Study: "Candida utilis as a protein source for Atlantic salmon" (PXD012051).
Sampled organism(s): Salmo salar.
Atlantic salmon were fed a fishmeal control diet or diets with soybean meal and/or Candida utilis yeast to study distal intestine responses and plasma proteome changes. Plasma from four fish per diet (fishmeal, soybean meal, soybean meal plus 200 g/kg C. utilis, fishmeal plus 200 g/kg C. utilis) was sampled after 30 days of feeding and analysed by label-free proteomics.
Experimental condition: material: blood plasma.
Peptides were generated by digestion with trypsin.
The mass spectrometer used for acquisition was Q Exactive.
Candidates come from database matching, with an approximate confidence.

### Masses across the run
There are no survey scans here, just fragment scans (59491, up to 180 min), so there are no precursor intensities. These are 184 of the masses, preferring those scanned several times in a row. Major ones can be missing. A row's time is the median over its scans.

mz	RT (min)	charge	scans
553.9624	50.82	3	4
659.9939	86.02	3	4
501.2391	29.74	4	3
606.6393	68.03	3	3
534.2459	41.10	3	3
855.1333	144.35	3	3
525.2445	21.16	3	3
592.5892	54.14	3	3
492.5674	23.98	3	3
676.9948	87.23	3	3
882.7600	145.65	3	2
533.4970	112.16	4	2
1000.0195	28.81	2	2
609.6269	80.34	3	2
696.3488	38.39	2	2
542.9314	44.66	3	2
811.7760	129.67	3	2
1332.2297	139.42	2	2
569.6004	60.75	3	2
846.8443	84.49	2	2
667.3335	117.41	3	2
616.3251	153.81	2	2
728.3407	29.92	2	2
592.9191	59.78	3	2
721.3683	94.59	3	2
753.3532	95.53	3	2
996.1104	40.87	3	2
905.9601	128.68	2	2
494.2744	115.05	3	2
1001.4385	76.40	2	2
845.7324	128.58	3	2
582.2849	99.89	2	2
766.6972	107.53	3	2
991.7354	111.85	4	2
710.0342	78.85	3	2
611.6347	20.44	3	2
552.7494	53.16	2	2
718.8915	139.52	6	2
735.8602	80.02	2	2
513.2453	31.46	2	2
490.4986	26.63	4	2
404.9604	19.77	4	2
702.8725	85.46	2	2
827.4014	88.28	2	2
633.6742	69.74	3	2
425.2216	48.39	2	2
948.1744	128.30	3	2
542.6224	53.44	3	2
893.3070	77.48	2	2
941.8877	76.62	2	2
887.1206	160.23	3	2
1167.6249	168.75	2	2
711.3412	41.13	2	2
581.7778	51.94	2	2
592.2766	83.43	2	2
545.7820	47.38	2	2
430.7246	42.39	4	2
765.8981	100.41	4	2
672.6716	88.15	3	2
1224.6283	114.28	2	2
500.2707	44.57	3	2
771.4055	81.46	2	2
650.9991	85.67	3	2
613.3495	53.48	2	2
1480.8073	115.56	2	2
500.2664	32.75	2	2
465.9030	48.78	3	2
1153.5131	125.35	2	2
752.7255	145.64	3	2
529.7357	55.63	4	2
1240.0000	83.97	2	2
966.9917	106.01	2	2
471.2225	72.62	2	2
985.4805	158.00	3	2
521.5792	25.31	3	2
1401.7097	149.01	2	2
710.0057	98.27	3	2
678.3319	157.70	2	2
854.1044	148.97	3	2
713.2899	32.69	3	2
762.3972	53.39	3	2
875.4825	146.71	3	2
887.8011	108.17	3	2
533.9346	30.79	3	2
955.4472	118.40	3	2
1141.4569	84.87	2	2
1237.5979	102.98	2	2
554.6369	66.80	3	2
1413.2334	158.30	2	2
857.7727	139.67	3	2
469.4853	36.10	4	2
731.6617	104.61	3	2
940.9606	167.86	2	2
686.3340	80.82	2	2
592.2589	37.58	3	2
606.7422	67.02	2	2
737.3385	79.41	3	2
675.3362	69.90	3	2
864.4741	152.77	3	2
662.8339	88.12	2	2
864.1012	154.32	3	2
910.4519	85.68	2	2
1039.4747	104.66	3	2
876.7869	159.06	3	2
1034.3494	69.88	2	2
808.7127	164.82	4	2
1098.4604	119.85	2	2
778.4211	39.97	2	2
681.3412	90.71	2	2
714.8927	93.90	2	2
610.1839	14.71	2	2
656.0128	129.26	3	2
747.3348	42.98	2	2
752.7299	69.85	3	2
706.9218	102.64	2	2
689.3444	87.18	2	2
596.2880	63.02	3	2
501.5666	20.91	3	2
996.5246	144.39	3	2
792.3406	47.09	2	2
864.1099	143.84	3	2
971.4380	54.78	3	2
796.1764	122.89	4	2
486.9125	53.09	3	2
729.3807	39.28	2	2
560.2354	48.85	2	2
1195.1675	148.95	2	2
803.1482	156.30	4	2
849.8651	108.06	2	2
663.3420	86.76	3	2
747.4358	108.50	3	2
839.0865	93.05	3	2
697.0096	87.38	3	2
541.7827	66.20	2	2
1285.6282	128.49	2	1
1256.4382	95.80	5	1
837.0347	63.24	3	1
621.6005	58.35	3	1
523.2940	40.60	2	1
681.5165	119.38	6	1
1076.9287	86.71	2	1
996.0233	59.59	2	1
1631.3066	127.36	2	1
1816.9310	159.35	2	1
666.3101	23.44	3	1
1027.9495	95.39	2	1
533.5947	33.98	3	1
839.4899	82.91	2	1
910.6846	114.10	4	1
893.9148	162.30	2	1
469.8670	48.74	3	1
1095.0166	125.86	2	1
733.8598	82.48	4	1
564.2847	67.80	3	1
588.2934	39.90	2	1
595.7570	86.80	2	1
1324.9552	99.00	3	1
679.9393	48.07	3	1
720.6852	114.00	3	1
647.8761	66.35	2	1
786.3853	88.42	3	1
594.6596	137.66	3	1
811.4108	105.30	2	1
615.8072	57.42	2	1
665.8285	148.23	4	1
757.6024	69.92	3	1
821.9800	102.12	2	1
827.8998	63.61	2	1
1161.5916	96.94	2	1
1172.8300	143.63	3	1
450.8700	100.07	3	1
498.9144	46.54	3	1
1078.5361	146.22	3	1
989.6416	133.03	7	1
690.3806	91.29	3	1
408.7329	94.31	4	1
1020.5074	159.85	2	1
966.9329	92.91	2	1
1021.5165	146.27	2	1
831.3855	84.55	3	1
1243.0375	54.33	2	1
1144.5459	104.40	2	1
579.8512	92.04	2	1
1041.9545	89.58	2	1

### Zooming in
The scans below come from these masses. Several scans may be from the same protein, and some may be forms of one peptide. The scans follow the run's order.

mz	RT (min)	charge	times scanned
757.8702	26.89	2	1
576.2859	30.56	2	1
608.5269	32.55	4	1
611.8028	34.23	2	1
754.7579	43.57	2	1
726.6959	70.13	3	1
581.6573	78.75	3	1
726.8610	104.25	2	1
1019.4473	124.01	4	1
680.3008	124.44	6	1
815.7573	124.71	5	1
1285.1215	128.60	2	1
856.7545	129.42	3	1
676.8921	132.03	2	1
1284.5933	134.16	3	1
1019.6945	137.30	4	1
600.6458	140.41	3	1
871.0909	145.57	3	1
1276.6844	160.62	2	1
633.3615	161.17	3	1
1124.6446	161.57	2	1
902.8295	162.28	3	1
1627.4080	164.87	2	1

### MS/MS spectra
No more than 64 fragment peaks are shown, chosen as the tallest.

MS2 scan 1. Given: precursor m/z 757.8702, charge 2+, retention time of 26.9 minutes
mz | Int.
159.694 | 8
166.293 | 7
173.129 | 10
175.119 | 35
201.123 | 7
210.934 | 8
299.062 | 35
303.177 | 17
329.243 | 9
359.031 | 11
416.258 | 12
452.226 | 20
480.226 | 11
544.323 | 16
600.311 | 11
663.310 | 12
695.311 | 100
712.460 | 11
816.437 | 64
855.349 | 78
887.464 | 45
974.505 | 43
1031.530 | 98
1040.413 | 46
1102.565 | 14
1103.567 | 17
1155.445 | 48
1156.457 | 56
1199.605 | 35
Peptide matches:
* GNSGPAGSAGSQGAIGAR: 99%
From: Collagen alpha-2(I) chain isoform X1 (LOC106588939, A0A1S3Q205)
Annotation:
y_1: 175.119
y_3: 303.177
y_4: 416.258
y_6: 544.323
y_14++: 600.311
y_9: 816.437
y_10: 887.464
y_11: 974.505
y_12: 1031.530
y_13: 1102.565
y_13 iso1: 1103.567
y_14: 1199.605

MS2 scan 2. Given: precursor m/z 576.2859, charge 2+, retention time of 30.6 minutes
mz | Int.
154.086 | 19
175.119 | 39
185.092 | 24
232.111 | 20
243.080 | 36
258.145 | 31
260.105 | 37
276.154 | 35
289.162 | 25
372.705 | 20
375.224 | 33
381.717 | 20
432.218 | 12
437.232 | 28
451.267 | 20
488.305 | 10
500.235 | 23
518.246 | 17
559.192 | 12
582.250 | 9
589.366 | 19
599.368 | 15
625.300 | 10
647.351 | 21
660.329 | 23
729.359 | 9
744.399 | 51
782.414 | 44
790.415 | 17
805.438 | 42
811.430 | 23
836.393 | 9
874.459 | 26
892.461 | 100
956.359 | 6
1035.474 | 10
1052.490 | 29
Peptide matches:
* VC[Carbamidomethyl]SSETLVEK: 99%
From: Albumin 1 (alb1, P21848) (or a close relative)
Annotation:
a_2: 232.111
y_2-H2O: 258.145
b_2: 260.105
y_2: 276.154
y_3: 375.224
y_4: 488.305
y_9-NH3++: 518.246
y_7: 805.438
y_8-H2O: 874.459
y_8: 892.461
y_9-NH3: 1035.474
y_9: 1052.490

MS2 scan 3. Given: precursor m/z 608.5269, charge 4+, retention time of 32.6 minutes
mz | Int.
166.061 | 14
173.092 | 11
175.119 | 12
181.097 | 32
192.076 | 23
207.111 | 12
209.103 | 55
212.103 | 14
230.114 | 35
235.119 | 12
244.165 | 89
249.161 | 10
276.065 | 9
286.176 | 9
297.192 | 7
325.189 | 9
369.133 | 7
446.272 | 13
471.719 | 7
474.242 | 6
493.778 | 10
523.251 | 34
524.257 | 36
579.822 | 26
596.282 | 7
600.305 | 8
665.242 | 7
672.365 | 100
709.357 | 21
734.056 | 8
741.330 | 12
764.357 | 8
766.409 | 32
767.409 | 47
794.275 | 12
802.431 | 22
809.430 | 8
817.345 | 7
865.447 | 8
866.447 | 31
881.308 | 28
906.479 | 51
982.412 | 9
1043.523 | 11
Peptide matches:
* AHC[Carbamidomethyl]DFSTGHTC[Carbamidomethyl]IHPHPESIAR picked at isotope +1: 90%
From: Collagen alpha-2(I) chain isoform X1 (LOC106588939, A0A1S3Q205)
Annotation:
y_1: 175.119
b_2: 209.103
b_3: 369.133
y_4: 446.272
y_6: 672.365
y_12++: 709.357
y_19+++: 741.330
y_7: 809.430
y_8: 906.479
y_9: 1043.523

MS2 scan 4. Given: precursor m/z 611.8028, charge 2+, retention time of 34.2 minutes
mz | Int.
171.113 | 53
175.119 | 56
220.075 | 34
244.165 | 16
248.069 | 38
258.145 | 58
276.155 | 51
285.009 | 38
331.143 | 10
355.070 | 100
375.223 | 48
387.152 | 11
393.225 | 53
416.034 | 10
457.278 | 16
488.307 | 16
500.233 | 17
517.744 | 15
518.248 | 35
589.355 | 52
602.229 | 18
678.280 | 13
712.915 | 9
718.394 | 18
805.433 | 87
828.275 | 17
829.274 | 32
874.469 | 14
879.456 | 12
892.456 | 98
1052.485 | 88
Compared with scan 2, the neutral mass is about 71.03 Da heavier. The peaks in common include that scan's y_2, y_3, y_4, y_7, y_8 and y_9. Moved by the same mass: that scan's b_2 to 331.143 (b_3 here).
Peptide matches:
* AVC[Carbamidomethyl]SSETLVEK: 99%
From: Albumin 1 (alb1, P21848) (or a close relative)
Annotation:
b_2: 171.113
int C[Carbamidomethyl]S-CO: 220.075
int C[Carbamidomethyl]S: 248.069
y_2-H2O: 258.145
y_2: 276.155
b_3: 331.143
y_3: 375.223
y_4: 488.307
y_9-H2O++: 517.744
y_5: 589.355
y_6: 718.394
y_7: 805.433
y_8: 892.456
y_9: 1052.485

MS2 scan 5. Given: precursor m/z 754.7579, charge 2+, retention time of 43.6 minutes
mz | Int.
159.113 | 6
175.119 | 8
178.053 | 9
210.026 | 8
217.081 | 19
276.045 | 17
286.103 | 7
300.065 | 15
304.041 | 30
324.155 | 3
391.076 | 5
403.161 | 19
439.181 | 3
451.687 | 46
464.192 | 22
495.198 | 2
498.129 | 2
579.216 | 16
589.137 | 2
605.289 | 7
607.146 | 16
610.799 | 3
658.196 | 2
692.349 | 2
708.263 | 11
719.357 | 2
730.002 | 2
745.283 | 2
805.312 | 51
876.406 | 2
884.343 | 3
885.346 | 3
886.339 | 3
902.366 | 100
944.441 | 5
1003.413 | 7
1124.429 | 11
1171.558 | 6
Peptide matches:
* C[Pyro-carbamidomethyl]C[Carbamidomethyl]SDTPPEDC[Carbamidomethyl]ER: 90%
From: Albumin 1 (alb1, P21848) (or a close relative)
Annotation:
y_1: 175.119
int DT: 217.081
a_2: 276.045
b_2: 304.041
int PPE: 324.155
b_3: 391.076
y_6++: 403.161
int PPED: 439.181
y_7++: 451.687
y_3: 464.192
y_4: 579.216
b_5-H2O: 589.137
b_5: 607.146
y_5: 708.263
y_6: 805.312
y_7-NH3: 885.346
y_7: 902.366
y_8: 1003.413

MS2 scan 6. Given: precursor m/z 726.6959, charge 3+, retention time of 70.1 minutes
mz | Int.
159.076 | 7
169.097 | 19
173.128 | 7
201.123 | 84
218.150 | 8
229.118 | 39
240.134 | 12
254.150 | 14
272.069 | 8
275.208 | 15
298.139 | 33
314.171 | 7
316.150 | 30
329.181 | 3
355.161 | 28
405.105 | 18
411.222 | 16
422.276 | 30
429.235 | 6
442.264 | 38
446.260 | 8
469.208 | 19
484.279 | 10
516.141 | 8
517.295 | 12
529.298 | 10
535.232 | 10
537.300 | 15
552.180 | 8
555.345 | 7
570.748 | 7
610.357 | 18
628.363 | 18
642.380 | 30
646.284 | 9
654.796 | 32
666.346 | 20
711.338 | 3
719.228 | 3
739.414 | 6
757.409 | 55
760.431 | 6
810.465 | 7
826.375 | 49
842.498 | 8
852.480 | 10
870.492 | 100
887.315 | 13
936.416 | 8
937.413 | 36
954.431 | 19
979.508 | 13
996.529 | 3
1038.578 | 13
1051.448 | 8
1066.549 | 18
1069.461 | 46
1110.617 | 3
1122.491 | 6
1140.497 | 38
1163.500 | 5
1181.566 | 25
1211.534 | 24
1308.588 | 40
Peptide matches:
* DLSLKAELPAADQC[Carbamidomethyl]EDFKK: 99%
From: Albumin 1 (alb1, P21848) (or a close relative)
Annotation:
int PA: 169.097
a_2: 201.123
b_2: 229.118
int PAA: 240.134
y_2: 275.208
b_3-H2O: 298.139
int AEL: 314.171
b_3: 316.150
int KAE: 329.181
int PAAD: 355.161
int C[Carbamidomethyl]ED: 405.105
b_4-H2O: 411.222
y_3: 422.276
b_4: 429.235
int LKAE: 442.264
y_7-NH3++: 469.208
b_9++: 484.279
y_8++: 535.232
y_4: 537.300
y_9++: 570.748
b_6-H2O: 610.357
b_6: 628.363
y_11-NH3++: 646.284
y_11++: 654.796
y_5: 666.346
y_12++: 711.338
b_7: 757.409
y_6: 826.375
a_8: 842.498
b_8-H2O: 852.480
b_8: 870.492
y_7-H2O: 936.416
y_7-NH3: 937.413
y_7: 954.431
b_10: 1038.578
y_8-H2O: 1051.448
y_8: 1069.461
y_9-H2O: 1122.491
y_9: 1140.497
y_10: 1211.534
y_11: 1308.588

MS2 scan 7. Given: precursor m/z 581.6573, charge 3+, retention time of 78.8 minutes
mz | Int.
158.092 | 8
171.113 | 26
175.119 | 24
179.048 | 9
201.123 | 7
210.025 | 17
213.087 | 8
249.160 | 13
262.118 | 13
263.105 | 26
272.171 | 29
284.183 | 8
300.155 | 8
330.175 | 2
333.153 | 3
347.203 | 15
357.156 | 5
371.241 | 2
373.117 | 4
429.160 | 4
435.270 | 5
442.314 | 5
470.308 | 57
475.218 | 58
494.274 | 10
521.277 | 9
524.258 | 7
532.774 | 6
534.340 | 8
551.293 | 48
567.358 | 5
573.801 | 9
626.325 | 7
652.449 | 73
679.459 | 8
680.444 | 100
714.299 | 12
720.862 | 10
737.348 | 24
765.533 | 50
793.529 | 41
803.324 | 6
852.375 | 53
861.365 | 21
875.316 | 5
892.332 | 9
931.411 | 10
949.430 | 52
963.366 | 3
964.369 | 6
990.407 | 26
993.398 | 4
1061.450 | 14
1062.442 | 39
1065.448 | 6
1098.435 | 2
Peptide matches: no confident match

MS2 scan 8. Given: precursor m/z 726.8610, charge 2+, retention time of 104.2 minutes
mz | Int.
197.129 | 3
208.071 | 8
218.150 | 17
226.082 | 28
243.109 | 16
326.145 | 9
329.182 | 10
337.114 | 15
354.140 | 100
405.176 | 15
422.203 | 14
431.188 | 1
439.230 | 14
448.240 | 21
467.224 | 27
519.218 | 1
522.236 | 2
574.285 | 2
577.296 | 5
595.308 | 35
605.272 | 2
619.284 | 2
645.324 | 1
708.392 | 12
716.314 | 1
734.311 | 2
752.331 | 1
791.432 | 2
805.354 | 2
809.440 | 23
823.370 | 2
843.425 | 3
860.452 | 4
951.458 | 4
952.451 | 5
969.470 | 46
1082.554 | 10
Peptide matches:
* QNQIC[Carbamidomethyl]TIFTEAK: 99%
From: Albumin 1 (alb1, P21848) (or a close relative)
Annotation:
y_2: 218.150
b_2-NH3: 226.082
b_2: 243.109
y_3-H2O: 329.182
b_3-NH3: 354.140
y_4: 448.240
b_4-NH3: 467.224
int C[Carbamidomethyl]TIF: 522.236
y_5-H2O: 577.296
y_5: 595.308
y_6: 708.392
y_7-H2O: 791.432
y_7: 809.440
y_8-H2O: 951.458
y_8-NH3: 952.451
y_8: 969.470
y_9: 1082.554

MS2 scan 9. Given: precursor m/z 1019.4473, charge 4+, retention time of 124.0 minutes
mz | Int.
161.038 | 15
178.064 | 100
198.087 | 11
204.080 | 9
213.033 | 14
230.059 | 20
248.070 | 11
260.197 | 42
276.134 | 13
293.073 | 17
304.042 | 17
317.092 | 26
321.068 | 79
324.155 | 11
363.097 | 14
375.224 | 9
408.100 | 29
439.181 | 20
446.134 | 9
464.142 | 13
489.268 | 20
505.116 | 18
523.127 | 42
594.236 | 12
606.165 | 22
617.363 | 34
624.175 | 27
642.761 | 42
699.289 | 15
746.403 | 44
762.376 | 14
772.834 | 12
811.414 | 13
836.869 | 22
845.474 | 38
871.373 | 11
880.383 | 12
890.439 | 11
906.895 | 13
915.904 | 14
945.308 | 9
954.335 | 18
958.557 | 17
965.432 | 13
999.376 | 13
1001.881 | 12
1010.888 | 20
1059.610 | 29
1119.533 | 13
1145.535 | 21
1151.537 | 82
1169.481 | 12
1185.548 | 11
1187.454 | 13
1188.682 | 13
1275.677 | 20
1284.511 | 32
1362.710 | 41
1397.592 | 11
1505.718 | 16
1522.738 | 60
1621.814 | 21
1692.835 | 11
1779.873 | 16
Peptide matches:
* C[Carbamidomethyl]C[Carbamidomethyl]SDTPPEDC[Carbamidomethyl]ERDVADLFQSAVC[Carbamidomethyl]SSETLVEKNDLK: 99%
From: Albumin 1 (alb1, P21848) (or a close relative)
Annotation:
int C[Carbamidomethyl]S-H2O: 230.059
int C[Carbamidomethyl]S: 248.070
y_2: 260.197
int FQ: 276.134
a_2: 293.073
b_2: 321.068
int PPE: 324.155
int C[Carbamidomethyl]SD: 363.097
y_3: 375.224
b_3: 408.100
int PPED: 439.181
int C[Carbamidomethyl]SDT: 464.142
y_4: 489.268
b_4-H2O: 505.116
b_4: 523.127
b_5-H2O: 606.165
y_5: 617.363
b_5: 624.175
y_6: 746.403
y_14++: 811.414
y_7: 845.474
y_16++: 890.439
b_16++: 954.335
y_8: 958.557
b_17-H2O++: 1001.881
b_17++: 1010.888
y_9: 1059.610
y_11: 1275.677
y_12: 1362.710
y_13-NH3: 1505.718
y_13: 1522.738
y_14: 1621.814
y_15: 1692.835
y_16: 1779.873

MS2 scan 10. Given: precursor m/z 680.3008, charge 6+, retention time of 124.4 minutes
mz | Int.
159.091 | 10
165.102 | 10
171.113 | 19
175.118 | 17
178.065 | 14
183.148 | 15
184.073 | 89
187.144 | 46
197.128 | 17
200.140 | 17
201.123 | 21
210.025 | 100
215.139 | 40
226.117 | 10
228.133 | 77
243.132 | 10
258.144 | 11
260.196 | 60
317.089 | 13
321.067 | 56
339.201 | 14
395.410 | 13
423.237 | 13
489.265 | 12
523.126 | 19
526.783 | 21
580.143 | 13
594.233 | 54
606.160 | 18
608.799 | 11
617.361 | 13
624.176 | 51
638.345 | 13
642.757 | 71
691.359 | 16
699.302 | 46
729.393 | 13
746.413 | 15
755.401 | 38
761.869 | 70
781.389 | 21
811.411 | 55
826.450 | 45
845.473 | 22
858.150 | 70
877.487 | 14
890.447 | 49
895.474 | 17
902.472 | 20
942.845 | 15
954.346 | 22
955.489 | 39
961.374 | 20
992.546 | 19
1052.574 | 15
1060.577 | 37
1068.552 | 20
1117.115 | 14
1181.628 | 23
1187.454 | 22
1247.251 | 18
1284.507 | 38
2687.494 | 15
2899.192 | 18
Peptide matches:
* C[Carbamidomethyl]C[Carbamidomethyl]SDTPPEDC[Carbamidomethyl]ERDVADLFQSAVC[Carbamidomethyl]SSETLVEKNDLK picked at isotope +2: 85%
From: Albumin 1 (alb1, P21848) (or a close relative)
Annotation:
int SAV: 258.144
y_2: 260.196
b_2: 321.067
y_7++: 423.237
y_4: 489.265
b_4: 523.126
b_5-H2O: 606.160
y_5: 617.361
b_5: 624.176
y_11++: 638.345
y_6: 746.413
y_13++: 761.869
y_14++: 811.411
y_7: 845.473
y_16++: 890.447
b_16++: 954.346

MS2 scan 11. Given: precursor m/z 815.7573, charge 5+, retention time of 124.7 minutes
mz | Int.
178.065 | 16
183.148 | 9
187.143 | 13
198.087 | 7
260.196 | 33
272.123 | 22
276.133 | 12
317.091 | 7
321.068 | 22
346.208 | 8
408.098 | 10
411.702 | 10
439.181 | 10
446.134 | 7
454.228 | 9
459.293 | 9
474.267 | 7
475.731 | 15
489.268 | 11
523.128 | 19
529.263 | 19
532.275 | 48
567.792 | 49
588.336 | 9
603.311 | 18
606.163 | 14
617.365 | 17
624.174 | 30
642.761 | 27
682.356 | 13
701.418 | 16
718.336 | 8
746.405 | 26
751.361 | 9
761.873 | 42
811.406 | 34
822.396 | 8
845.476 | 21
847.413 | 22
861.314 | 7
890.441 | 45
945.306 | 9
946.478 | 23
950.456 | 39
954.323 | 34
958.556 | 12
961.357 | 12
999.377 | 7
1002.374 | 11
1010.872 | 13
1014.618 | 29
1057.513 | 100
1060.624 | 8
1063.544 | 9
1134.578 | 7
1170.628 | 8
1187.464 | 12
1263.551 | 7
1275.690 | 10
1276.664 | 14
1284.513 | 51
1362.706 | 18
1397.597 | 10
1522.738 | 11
The same neutral mass as scan 9, in a different charge state. The peaks in common include that scan's y_6, y_7, y_8, y_11, y_12, y_13, y_14++ and y_16++.
Peptide matches:
* C[Carbamidomethyl]C[Carbamidomethyl]SDTPPEDC[Carbamidomethyl]ERDVADLFQSAVC[Carbamidomethyl]SSETLVEKNDLK: 99%
From: Albumin 1 (alb1, P21848) (or a close relative)
Annotation:
y_2: 260.196
b_2: 321.068
b_3: 408.098
int PPED: 439.181
y_4: 489.268
b_4: 523.128
b_5-H2O: 606.163
y_5: 617.365
b_5: 624.174
y_6: 746.405
y_13++: 761.873
y_14++: 811.406
y_7: 845.476
b_14++: 861.314
y_16++: 890.441
y_8: 958.556
b_17-NH3++: 1002.374
y_10-H2O: 1170.628
y_11: 1275.690
y_12: 1362.706
y_13: 1522.738

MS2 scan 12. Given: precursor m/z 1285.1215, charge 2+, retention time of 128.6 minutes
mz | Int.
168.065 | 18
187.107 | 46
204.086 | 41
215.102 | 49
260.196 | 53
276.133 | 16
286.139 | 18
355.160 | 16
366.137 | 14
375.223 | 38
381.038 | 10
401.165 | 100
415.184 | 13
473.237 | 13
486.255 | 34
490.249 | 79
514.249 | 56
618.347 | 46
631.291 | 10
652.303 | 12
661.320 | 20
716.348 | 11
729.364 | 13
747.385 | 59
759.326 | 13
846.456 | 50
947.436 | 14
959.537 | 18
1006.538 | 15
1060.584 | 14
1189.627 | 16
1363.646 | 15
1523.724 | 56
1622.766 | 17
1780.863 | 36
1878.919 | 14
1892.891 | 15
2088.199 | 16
Peptide matches:
* DVADLFQSAVC[Carbamidomethyl]SSETLVEKN[Deamidated]DLK: 99%
From: Albumin 1 (alb1, P21848) (or a close relative)
Annotation:
a_2: 187.107
b_2: 215.102
y_2: 260.196
int FQ: 276.133
b_3: 286.139
y_3: 375.223
b_4: 401.165
a_5: 486.255
y_4: 490.249
b_5: 514.249
y_5: 618.347
b_6: 661.320
y_6: 747.385
y_7: 846.456
b_9: 947.436
y_8: 959.537
y_9: 1060.584
y_10: 1189.627
y_13: 1523.724
y_16: 1780.863

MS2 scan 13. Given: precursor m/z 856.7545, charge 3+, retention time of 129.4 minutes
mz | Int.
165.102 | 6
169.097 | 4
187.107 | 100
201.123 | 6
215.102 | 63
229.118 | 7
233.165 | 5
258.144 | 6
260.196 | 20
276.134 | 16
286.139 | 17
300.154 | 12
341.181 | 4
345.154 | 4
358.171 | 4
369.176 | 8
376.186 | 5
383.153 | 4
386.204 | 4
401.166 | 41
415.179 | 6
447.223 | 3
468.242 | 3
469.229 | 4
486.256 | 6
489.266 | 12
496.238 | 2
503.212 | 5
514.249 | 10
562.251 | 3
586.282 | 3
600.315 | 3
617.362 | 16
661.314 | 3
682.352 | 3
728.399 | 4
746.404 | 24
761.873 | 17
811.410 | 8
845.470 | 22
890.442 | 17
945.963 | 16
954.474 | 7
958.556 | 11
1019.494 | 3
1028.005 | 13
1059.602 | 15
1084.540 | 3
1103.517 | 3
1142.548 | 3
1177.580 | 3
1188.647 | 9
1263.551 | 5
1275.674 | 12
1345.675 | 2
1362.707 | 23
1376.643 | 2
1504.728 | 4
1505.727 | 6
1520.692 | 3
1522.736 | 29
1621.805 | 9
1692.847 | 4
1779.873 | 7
Relative to scan 12, the neutral mass is about 0.99 Da lighter. Recurring here: scan 12's b_2, b_3, b_4, b_5, b_6 and y_2. Shifted by that mass: scan 12's y_4 to 489.266, y_5 to 617.362, y_6 to 746.404, y_7 to 845.470, y_8 to 958.556.
Peptide matches:
* DVADLFQSAVC[Carbamidomethyl]SSETLVEKNDLK: 99%
From: Albumin 1 (alb1, P21848) (or a close relative)
Annotation:
a_2: 187.107
int DL-CO: 201.123
b_2: 215.102
int DL: 229.118
a_3: 258.144
y_2: 260.196
int FQ: 276.134
b_3: 286.139
int ADL: 300.154
int KND: 358.171
int DLF: 376.186
b_4-H2O: 383.153
int QSAV: 386.204
b_4: 401.166
int ADLF: 447.223
a_5: 486.256
y_4: 489.266
b_5-H2O: 496.238
b_5: 514.249
y_5: 617.362
b_6: 661.314
y_6-H2O: 728.399
y_6: 746.404
y_13++: 761.873
y_14++: 811.410
y_7: 845.470
y_16++: 890.442
y_17-NH3++: 945.963
y_17++: 954.474
y_8: 958.556
y_18-NH3++: 1019.494
y_18++: 1028.005
y_9: 1059.602
y_19++: 1084.540
y_21++: 1177.580
y_10: 1188.647
y_11: 1275.674
y_12-NH3: 1345.675
y_12: 1362.707
y_13-H2O: 1504.728
y_13-H2O iso1: 1505.727
y_13: 1522.736
y_14: 1621.805
y_15: 1692.847
y_16: 1779.873

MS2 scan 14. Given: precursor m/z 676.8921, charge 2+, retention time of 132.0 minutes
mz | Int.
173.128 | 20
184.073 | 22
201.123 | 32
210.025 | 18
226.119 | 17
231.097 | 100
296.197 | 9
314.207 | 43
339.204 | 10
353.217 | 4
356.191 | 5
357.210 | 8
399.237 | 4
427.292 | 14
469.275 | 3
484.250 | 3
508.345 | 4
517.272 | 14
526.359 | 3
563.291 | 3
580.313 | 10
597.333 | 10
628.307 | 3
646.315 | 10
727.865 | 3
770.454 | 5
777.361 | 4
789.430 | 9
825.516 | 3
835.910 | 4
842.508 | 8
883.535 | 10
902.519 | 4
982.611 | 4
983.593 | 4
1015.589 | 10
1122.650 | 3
Peptide matches:
* SLILVGLAQNLPD: 80%
From: Albumin 1 (alb1, P21848) (or a close relative), if the peptide is right
Annotation:
a_2: 173.128
b_2: 201.123
y_2: 231.097
b_3-H2O: 296.197
b_3: 314.207
int QNL: 356.191
b_4: 427.292
b_5-H2O: 508.345
b_5: 526.359

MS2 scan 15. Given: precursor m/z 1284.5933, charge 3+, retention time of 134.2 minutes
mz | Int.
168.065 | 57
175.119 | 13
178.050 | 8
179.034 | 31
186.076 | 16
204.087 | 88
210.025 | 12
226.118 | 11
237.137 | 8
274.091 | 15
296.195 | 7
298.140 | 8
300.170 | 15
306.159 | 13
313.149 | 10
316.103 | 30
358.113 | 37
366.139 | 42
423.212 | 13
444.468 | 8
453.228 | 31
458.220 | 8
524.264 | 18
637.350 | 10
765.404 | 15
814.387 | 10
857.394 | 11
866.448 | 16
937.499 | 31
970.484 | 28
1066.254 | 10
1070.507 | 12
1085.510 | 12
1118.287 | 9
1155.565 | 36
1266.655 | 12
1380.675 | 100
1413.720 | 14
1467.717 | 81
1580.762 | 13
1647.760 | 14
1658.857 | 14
Peptide matches:
* HVWFGETIN[Deamidated]GGTEFAYNDETLSPQSMATQLAFMR picked at isotope +2: 90%
From: Collagen alpha-2(I) chain isoform X1 (LOC106588939, A0A1S3Q205)
Annotation:
y_1: 175.119
int PQ: 226.118
b_2: 237.137
y_2: 306.159
int SPQ: 313.149
b_3: 423.212
y_3: 453.228
y_4: 524.264
y_5: 637.350
y_6: 765.404
b_7: 857.394
y_7: 866.448
y_8: 937.499
b_8: 970.484
b_9: 1085.510
y_10: 1155.565
y_12: 1380.675
y_13: 1467.717
y_14: 1580.762
b_15: 1647.760

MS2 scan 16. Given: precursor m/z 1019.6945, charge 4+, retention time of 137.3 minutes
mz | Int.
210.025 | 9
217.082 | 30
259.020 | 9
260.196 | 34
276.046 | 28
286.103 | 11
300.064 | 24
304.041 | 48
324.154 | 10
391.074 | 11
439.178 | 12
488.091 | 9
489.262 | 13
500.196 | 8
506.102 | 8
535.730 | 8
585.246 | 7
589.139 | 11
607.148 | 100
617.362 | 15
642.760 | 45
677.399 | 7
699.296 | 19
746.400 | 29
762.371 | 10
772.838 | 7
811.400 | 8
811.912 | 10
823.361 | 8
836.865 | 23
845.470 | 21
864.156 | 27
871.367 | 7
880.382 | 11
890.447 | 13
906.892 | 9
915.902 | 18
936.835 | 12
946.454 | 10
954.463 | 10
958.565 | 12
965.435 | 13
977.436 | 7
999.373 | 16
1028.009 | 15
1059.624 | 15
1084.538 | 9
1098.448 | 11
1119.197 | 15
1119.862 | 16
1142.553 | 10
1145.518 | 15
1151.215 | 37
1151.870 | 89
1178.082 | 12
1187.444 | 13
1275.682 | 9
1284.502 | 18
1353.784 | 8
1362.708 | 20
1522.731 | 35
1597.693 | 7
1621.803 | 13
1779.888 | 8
Peptide matches:
* C[Carbamidomethyl]C[Carbamidomethyl]SDTPPEDC[Carbamidomethyl]ERDVADLFQSAVC[Carbamidomethyl]SSETLVEKNDLK picked at isotope +1: 50%
* C[Carbamidomethyl]C[Carbamidomethyl]SDTPPEDC[Carbamidomethyl]ER[Deamidated]DVADLFQSAVC[Carbamidomethyl]SSETLVEKNDLK: 20%
From: Albumin 1 (alb1, P21848) (or a close relative), if the peptide is right
Annotation for the leading candidate:
y_2: 260.196
int PPE: 324.154
int PPED: 439.178
y_4: 489.262
y_5: 617.362
y_6: 746.400
y_14++: 811.400
y_7: 845.470
y_16++: 890.447
y_17++: 954.463
y_8: 958.565
y_18++: 1028.009
y_9: 1059.624
y_19++: 1084.538
y_30+++: 1151.215
y_11: 1275.682
y_12: 1362.708
y_13: 1522.731
y_14: 1621.803
y_16: 1779.888

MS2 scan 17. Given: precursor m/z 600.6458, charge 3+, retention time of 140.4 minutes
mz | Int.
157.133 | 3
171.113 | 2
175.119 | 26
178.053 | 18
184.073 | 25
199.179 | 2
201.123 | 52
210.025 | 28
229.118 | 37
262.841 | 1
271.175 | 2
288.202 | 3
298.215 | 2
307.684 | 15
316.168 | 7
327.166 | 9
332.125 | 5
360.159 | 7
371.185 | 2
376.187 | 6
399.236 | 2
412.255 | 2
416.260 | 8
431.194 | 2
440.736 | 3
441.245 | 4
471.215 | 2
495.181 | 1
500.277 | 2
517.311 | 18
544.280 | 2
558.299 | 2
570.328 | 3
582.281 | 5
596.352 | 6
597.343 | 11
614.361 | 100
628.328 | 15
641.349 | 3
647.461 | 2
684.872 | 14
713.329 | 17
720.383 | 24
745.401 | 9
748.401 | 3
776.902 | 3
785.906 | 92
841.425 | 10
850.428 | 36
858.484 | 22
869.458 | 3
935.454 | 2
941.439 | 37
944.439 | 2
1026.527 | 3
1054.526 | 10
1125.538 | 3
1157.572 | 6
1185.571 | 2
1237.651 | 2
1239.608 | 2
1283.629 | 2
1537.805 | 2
Peptide matches:
* LDMALKHASNMLGELR picked at isotope +1: 40%
* LMDALKHASNMLGELR picked at isotope +1: 35%
Annotation for the leading candidate:
y_1: 175.119
a_2: 201.123
b_2: 229.118
y_2-NH3: 271.175
y_2: 288.202
int MAL: 316.168
b_3: 360.159
y_3-H2O: 399.236
b_4: 431.194
b_8++: 440.736
b_5: 544.280
y_5-NH3: 570.328
y_11++: 628.328
y_12++: 684.872
y_13++: 720.383
y_14-H2O++: 776.902
y_14++: 785.906
y_11-H2O: 1237.651

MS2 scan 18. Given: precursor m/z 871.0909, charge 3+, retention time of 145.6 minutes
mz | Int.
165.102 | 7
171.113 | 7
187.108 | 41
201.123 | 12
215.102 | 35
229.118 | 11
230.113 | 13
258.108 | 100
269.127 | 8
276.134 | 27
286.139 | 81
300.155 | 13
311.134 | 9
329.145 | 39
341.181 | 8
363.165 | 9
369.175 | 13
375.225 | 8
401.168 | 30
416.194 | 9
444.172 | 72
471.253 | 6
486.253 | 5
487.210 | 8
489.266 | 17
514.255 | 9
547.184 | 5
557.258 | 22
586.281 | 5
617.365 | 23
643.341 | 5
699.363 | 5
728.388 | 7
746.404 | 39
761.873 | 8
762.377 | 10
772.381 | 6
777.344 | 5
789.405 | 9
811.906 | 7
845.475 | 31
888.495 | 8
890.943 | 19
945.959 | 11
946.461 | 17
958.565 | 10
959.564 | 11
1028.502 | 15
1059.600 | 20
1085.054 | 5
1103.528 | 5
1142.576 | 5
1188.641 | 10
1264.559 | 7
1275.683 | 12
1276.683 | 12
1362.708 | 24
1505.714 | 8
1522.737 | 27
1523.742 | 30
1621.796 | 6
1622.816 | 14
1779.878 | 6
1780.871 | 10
Compared with scan 13, the neutral mass is about 43.01 Da heavier. The peaks in common include scan 13's y_9, y_10, y_11, y_12, y_13, y_13++, y_14 and y_16. Moved by the same mass: scan 13's b_2 to 258.108, b_3 to 329.145, b_4 to 444.172, b_5 to 557.258.
Peptide matches:
* [Carbamyl]-DVADLFQSAVC[Carbamidomethyl]SSETLVEKNDLK: 85%
From: Albumin 1 (alb1, P21848) (or a close relative)
Annotation:
int VA: 171.113
int DL-CO: 201.123
int DL: 229.118
a_2: 230.113
b_2: 258.108
int FQ: 276.134
int VAD: 286.139
int ADL: 300.155
b_3-H2O: 311.134
b_3: 329.145
int FQS: 363.165
y_3: 375.225
b_4: 444.172
y_4-H2O: 471.253
int EKND: 487.210
y_4: 489.266
b_5: 557.258
y_5: 617.365
y_6-H2O: 728.388
y_6: 746.404
y_13++: 761.873
y_13++ iso1: 762.377
y_7: 845.475
y_17-NH3++: 945.959
y_17-NH3++ iso1: 946.461
y_8: 958.565
y_8 iso1: 959.564
y_9: 1059.600
y_10: 1188.641
y_11: 1275.683
y_11 iso1: 1276.683
y_12: 1362.708
y_13-NH3: 1505.714
y_13: 1522.737
y_13 iso1: 1523.742
y_14: 1621.796
y_16: 1779.878
y_16 iso1: 1780.871

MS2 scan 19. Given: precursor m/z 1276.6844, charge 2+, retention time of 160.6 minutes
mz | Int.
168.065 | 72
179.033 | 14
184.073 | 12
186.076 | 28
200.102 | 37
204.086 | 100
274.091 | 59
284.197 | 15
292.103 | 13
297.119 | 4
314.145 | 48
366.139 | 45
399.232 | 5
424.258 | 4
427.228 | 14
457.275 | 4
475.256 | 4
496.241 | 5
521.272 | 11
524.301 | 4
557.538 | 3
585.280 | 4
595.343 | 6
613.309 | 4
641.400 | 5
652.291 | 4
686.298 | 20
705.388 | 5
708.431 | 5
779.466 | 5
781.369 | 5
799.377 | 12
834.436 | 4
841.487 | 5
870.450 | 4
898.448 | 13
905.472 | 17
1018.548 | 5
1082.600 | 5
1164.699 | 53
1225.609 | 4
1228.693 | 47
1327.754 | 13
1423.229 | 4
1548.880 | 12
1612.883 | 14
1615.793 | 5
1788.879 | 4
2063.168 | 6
Peptide matches:
* AQNLPDSTLGDLVPLIAEALAM[Oxidation]GVK: 90%
From: Albumin 1 (alb1, P21848) (or a close relative)
Annotation:
b_2: 200.102
b_3-NH3: 297.119
b_3: 314.145
a_4: 399.232
b_4: 427.228
y_5-CH4SO: 457.275
y_5: 521.272
int PLIAEA: 595.343
y_7: 705.388
y_8: 834.436
y_9: 905.472
y_10: 1018.548
y_12-CH4SO: 1164.699
b_12: 1225.609
y_12: 1228.693
y_13: 1327.754
y_16: 1612.883

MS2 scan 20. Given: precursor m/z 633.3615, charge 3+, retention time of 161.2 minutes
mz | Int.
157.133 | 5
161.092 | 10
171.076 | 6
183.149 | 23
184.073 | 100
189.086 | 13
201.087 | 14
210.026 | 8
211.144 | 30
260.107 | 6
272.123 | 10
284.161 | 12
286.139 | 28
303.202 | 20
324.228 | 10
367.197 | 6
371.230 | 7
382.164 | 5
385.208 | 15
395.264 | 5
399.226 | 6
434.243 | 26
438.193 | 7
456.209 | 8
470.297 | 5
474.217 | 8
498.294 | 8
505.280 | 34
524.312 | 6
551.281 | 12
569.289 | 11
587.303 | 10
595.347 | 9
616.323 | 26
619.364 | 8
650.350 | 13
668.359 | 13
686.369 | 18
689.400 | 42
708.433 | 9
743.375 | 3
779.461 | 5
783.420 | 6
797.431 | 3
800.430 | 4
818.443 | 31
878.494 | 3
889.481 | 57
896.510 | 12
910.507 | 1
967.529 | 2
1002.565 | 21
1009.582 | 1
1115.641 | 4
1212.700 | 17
Peptide matches:
* STLGDLVPLIAEALAMGVK: 99%
From: Albumin 1 (alb1, P21848) (or a close relative)
Annotation:
a_2: 161.092
b_2-H2O: 171.076
int PL-CO: 183.149
b_2: 189.086
int AE: 201.087
int PL: 211.144
int AMG: 260.107
int AEA: 272.123
b_3-H2O: 284.161
int LGD: 286.139
y_3: 303.202
int PLI: 324.228
int GDLV: 385.208
int PLIA: 395.264
int LGDL: 399.226
y_4: 434.243
b_5-H2O: 456.209
b_5: 474.217
y_5: 505.280
b_6-H2O: 569.289
b_6: 587.303
int PLIAEA: 595.347
b_7-H2O: 668.359
b_7: 686.369
y_7: 689.400
b_8: 783.420
y_8-H2O: 800.430
y_8: 818.443
b_9-H2O: 878.494
y_9: 889.481
b_9: 896.510
y_10: 1002.565
y_11: 1115.641
y_12: 1212.700

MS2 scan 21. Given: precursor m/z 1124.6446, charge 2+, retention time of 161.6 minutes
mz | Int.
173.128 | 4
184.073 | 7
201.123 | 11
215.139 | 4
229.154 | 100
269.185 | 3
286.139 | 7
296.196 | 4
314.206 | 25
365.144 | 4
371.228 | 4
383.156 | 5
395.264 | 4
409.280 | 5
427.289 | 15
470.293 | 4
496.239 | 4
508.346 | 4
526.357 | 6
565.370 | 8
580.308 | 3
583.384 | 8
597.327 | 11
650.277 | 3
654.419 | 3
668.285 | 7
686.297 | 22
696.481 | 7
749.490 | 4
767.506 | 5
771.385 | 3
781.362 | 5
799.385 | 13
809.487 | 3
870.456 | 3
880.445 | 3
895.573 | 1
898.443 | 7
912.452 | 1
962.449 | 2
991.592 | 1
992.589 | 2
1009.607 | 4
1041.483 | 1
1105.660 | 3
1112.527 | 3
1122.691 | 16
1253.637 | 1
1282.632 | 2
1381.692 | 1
Peptide matches:
* SLILVGLAQNLPDSTLGDLVPL: 90%
From: Albumin 1 (alb1, P21848) (or a close relative)
Annotation:
a_2: 173.128
b_2: 201.123
int TL: 215.139
y_2: 229.154
int LGD: 286.139
b_3-H2O: 296.196
b_3: 314.206
b_4-H2O: 409.280
b_4: 427.289
b_5-H2O: 508.346
b_5: 526.357
b_6-H2O: 565.370
b_6: 583.384
b_8-H2O: 749.490
b_8: 767.506
y_8-H2O: 809.487
b_9: 895.573
b_10-H2O: 991.592
b_10-NH3: 992.589
b_10: 1009.607
b_11-NH3: 1105.660
b_11: 1122.691

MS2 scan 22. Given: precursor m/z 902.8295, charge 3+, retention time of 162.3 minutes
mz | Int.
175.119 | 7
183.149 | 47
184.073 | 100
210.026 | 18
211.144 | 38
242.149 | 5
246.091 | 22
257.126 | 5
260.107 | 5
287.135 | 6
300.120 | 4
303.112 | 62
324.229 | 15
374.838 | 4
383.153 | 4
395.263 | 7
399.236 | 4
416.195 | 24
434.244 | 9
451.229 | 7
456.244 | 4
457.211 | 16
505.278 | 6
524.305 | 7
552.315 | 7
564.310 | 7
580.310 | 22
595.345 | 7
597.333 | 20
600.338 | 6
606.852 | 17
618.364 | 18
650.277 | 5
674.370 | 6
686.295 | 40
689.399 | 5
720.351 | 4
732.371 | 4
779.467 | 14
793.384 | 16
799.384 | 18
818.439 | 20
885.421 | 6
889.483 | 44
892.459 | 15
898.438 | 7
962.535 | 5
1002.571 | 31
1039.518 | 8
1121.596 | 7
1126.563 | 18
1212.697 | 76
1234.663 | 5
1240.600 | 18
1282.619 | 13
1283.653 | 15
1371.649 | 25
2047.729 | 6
Relative to scan 20, this peptide measures about 808.40 Da heavier. The peaks in common include that scan's y_4, y_5, y_7, y_8, y_9, y_10 and y_12. Moved by the same mass: that scan's b_5 to 1282.619 (b_13 here).
Peptide matches:
* GLAQNLPDSTLGDLVPLIAEALAMGVK: 90%
From: Albumin 1 (alb1, P21848) (or a close relative)
Annotation:
b_3: 242.149
int AMG: 260.107
int PDS: 300.120
int PLI: 324.229
int PLIA: 395.263
y_4: 434.244
y_5: 505.278
int PLIAE: 524.305
b_6-NH3: 580.310
int PLIAEA: 595.345
b_6: 597.333
y_12++: 606.852
y_6: 618.364
y_7: 689.399
y_8: 818.439
y_9: 889.483
y_10: 1002.571
y_12: 1212.697
b_13: 1282.619

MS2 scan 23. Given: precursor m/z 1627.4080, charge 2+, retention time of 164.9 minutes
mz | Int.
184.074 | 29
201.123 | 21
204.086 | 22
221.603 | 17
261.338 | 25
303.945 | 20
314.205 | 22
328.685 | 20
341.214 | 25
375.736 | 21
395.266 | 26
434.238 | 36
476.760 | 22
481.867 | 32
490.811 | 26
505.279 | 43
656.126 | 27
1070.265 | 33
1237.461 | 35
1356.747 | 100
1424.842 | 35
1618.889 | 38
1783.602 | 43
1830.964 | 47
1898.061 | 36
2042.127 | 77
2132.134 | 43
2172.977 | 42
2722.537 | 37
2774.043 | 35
Peptide matches:
* SLILVGLAQNLPDSTLGDLVPLIAEALAMGVK plus a sodium ion in place of a proton (+21.982 Da), site not determined: 40%
From: Albumin 1 (alb1, P21848) (or a close relative), if the peptide is right
Annotation:
b_2: 201.123
b_3: 314.205
int VGLA: 341.214
int PLIA: 395.266
y_4: 434.238
y_5: 505.279
b_13: 1356.747
y_14: 1424.842
parent-NH3++: 1618.889
y_19: 1898.061
b_20: 2042.127
y_21: 2132.134

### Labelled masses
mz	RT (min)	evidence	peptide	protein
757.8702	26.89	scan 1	GNSGPAGSAGSQGAIGAR	Collagen alpha-2(I) chain isoform X1 (A0A1S3Q205)
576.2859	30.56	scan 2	VC[Carbamidomethyl]SSETLVEK	alb1 (or a close relative)
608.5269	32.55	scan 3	AHC[Carbamidomethyl]DFSTGHTC[Carbamidomethyl]IHPHPESIAR picked at isotope +1	Collagen alpha-2(I) chain isoform X1 (A0A1S3Q205)
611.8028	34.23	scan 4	AVC[Carbamidomethyl]SSETLVEK	alb1 (or a close relative)
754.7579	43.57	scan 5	C[Pyro-carbamidomethyl]C[Carbamidomethyl]SDTPPEDC[Carbamidomethyl]ER	alb1 (or a close relative)
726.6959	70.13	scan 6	DLSLKAELPAADQC[Carbamidomethyl]EDFKK	alb1 (or a close relative)
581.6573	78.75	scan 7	unlabelled	-
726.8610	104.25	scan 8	QNQIC[Carbamidomethyl]TIFTEAK	alb1 (or a close relative)
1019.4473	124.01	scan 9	C[Carbamidomethyl]C[Carbamidomethyl]SDTPPEDC[Carbamidomethyl]ERDVADLFQSAVC[Carbamidomethyl]SSETLVEKNDLK	alb1 (or a close relative)
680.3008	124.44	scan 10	C[Carbamidomethyl]C[Carbamidomethyl]SDTPPEDC[Carbamidomethyl]ERDVADLFQSAVC[Carbamidomethyl]SSETLVEKNDLK picked at isotope +2	alb1 (or a close relative)
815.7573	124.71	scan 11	C[Carbamidomethyl]C[Carbamidomethyl]SDTPPEDC[Carbamidomethyl]ERDVADLFQSAVC[Carbamidomethyl]SSETLVEKNDLK	alb1 (or a close relative)
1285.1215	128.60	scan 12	DVADLFQSAVC[Carbamidomethyl]SSETLVEKN[Deamidated]DLK	alb1 (or a close relative)
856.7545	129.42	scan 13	DVADLFQSAVC[Carbamidomethyl]SSETLVEKNDLK	alb1 (or a close relative)
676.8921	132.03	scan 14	SLILVGLAQNLPD (uncertain)	alb1 (or a close relative), if the peptide is right
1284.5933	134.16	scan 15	HVWFGETIN[Deamidated]GGTEFAYNDETLSPQSMATQLAFMR picked at isotope +2	Collagen alpha-2(I) chain isoform X1 (A0A1S3Q205)
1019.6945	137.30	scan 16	C[Carbamidomethyl]C[Carbamidomethyl]SDTPPEDC[Carbamidomethyl]ERDVADLFQSAVC[Carbamidomethyl]SSETLVEKNDLK picked at isotope +1 (only a guess)	alb1 (or a close relative), if the peptide is right
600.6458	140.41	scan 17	LDMALKHASNMLGELR picked at isotope +1 (only a guess)	-
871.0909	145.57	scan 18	[Carbamyl]-DVADLFQSAVC[Carbamidomethyl]SSETLVEKNDLK	alb1 (or a close relative)
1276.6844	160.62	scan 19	AQNLPDSTLGDLVPLIAEALAM[Oxidation]GVK	alb1 (or a close relative)
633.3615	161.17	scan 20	STLGDLVPLIAEALAMGVK	alb1 (or a close relative)
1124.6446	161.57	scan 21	SLILVGLAQNLPDSTLGDLVPL	alb1 (or a close relative)
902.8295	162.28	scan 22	GLAQNLPDSTLGDLVPLIAEALAMGVK	alb1 (or a close relative)
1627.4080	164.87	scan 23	SLILVGLAQNLPDSTLGDLVPLIAEALAMGVK, carrying a sodium ion in place of a proton (+21.982 Da) at an undetermined site (only a guess)	alb1 (or a close relative), if the peptide is right

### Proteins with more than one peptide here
- Scans 1, 3 and 15: 3 peptides of Collagen alpha-2(I) chain isoform X1 (LOC106588939, A0A1S3Q205). These scans cover residues 586-603, 1183-1203 and 1215-1248 of its 1356 residues.
- Scans 2, 4, 5, 6, 8, 9, 10, 11, 12, 13, 18, 19, 20, 21 and 22: 11 peptides of Albumin 1 (alb1, P21848). These scans cover residues 22-33, 39-105 and 129-147 of its 608 residues. Each could also come from a close relative. Scans 14, 16 and 23 may belong here too.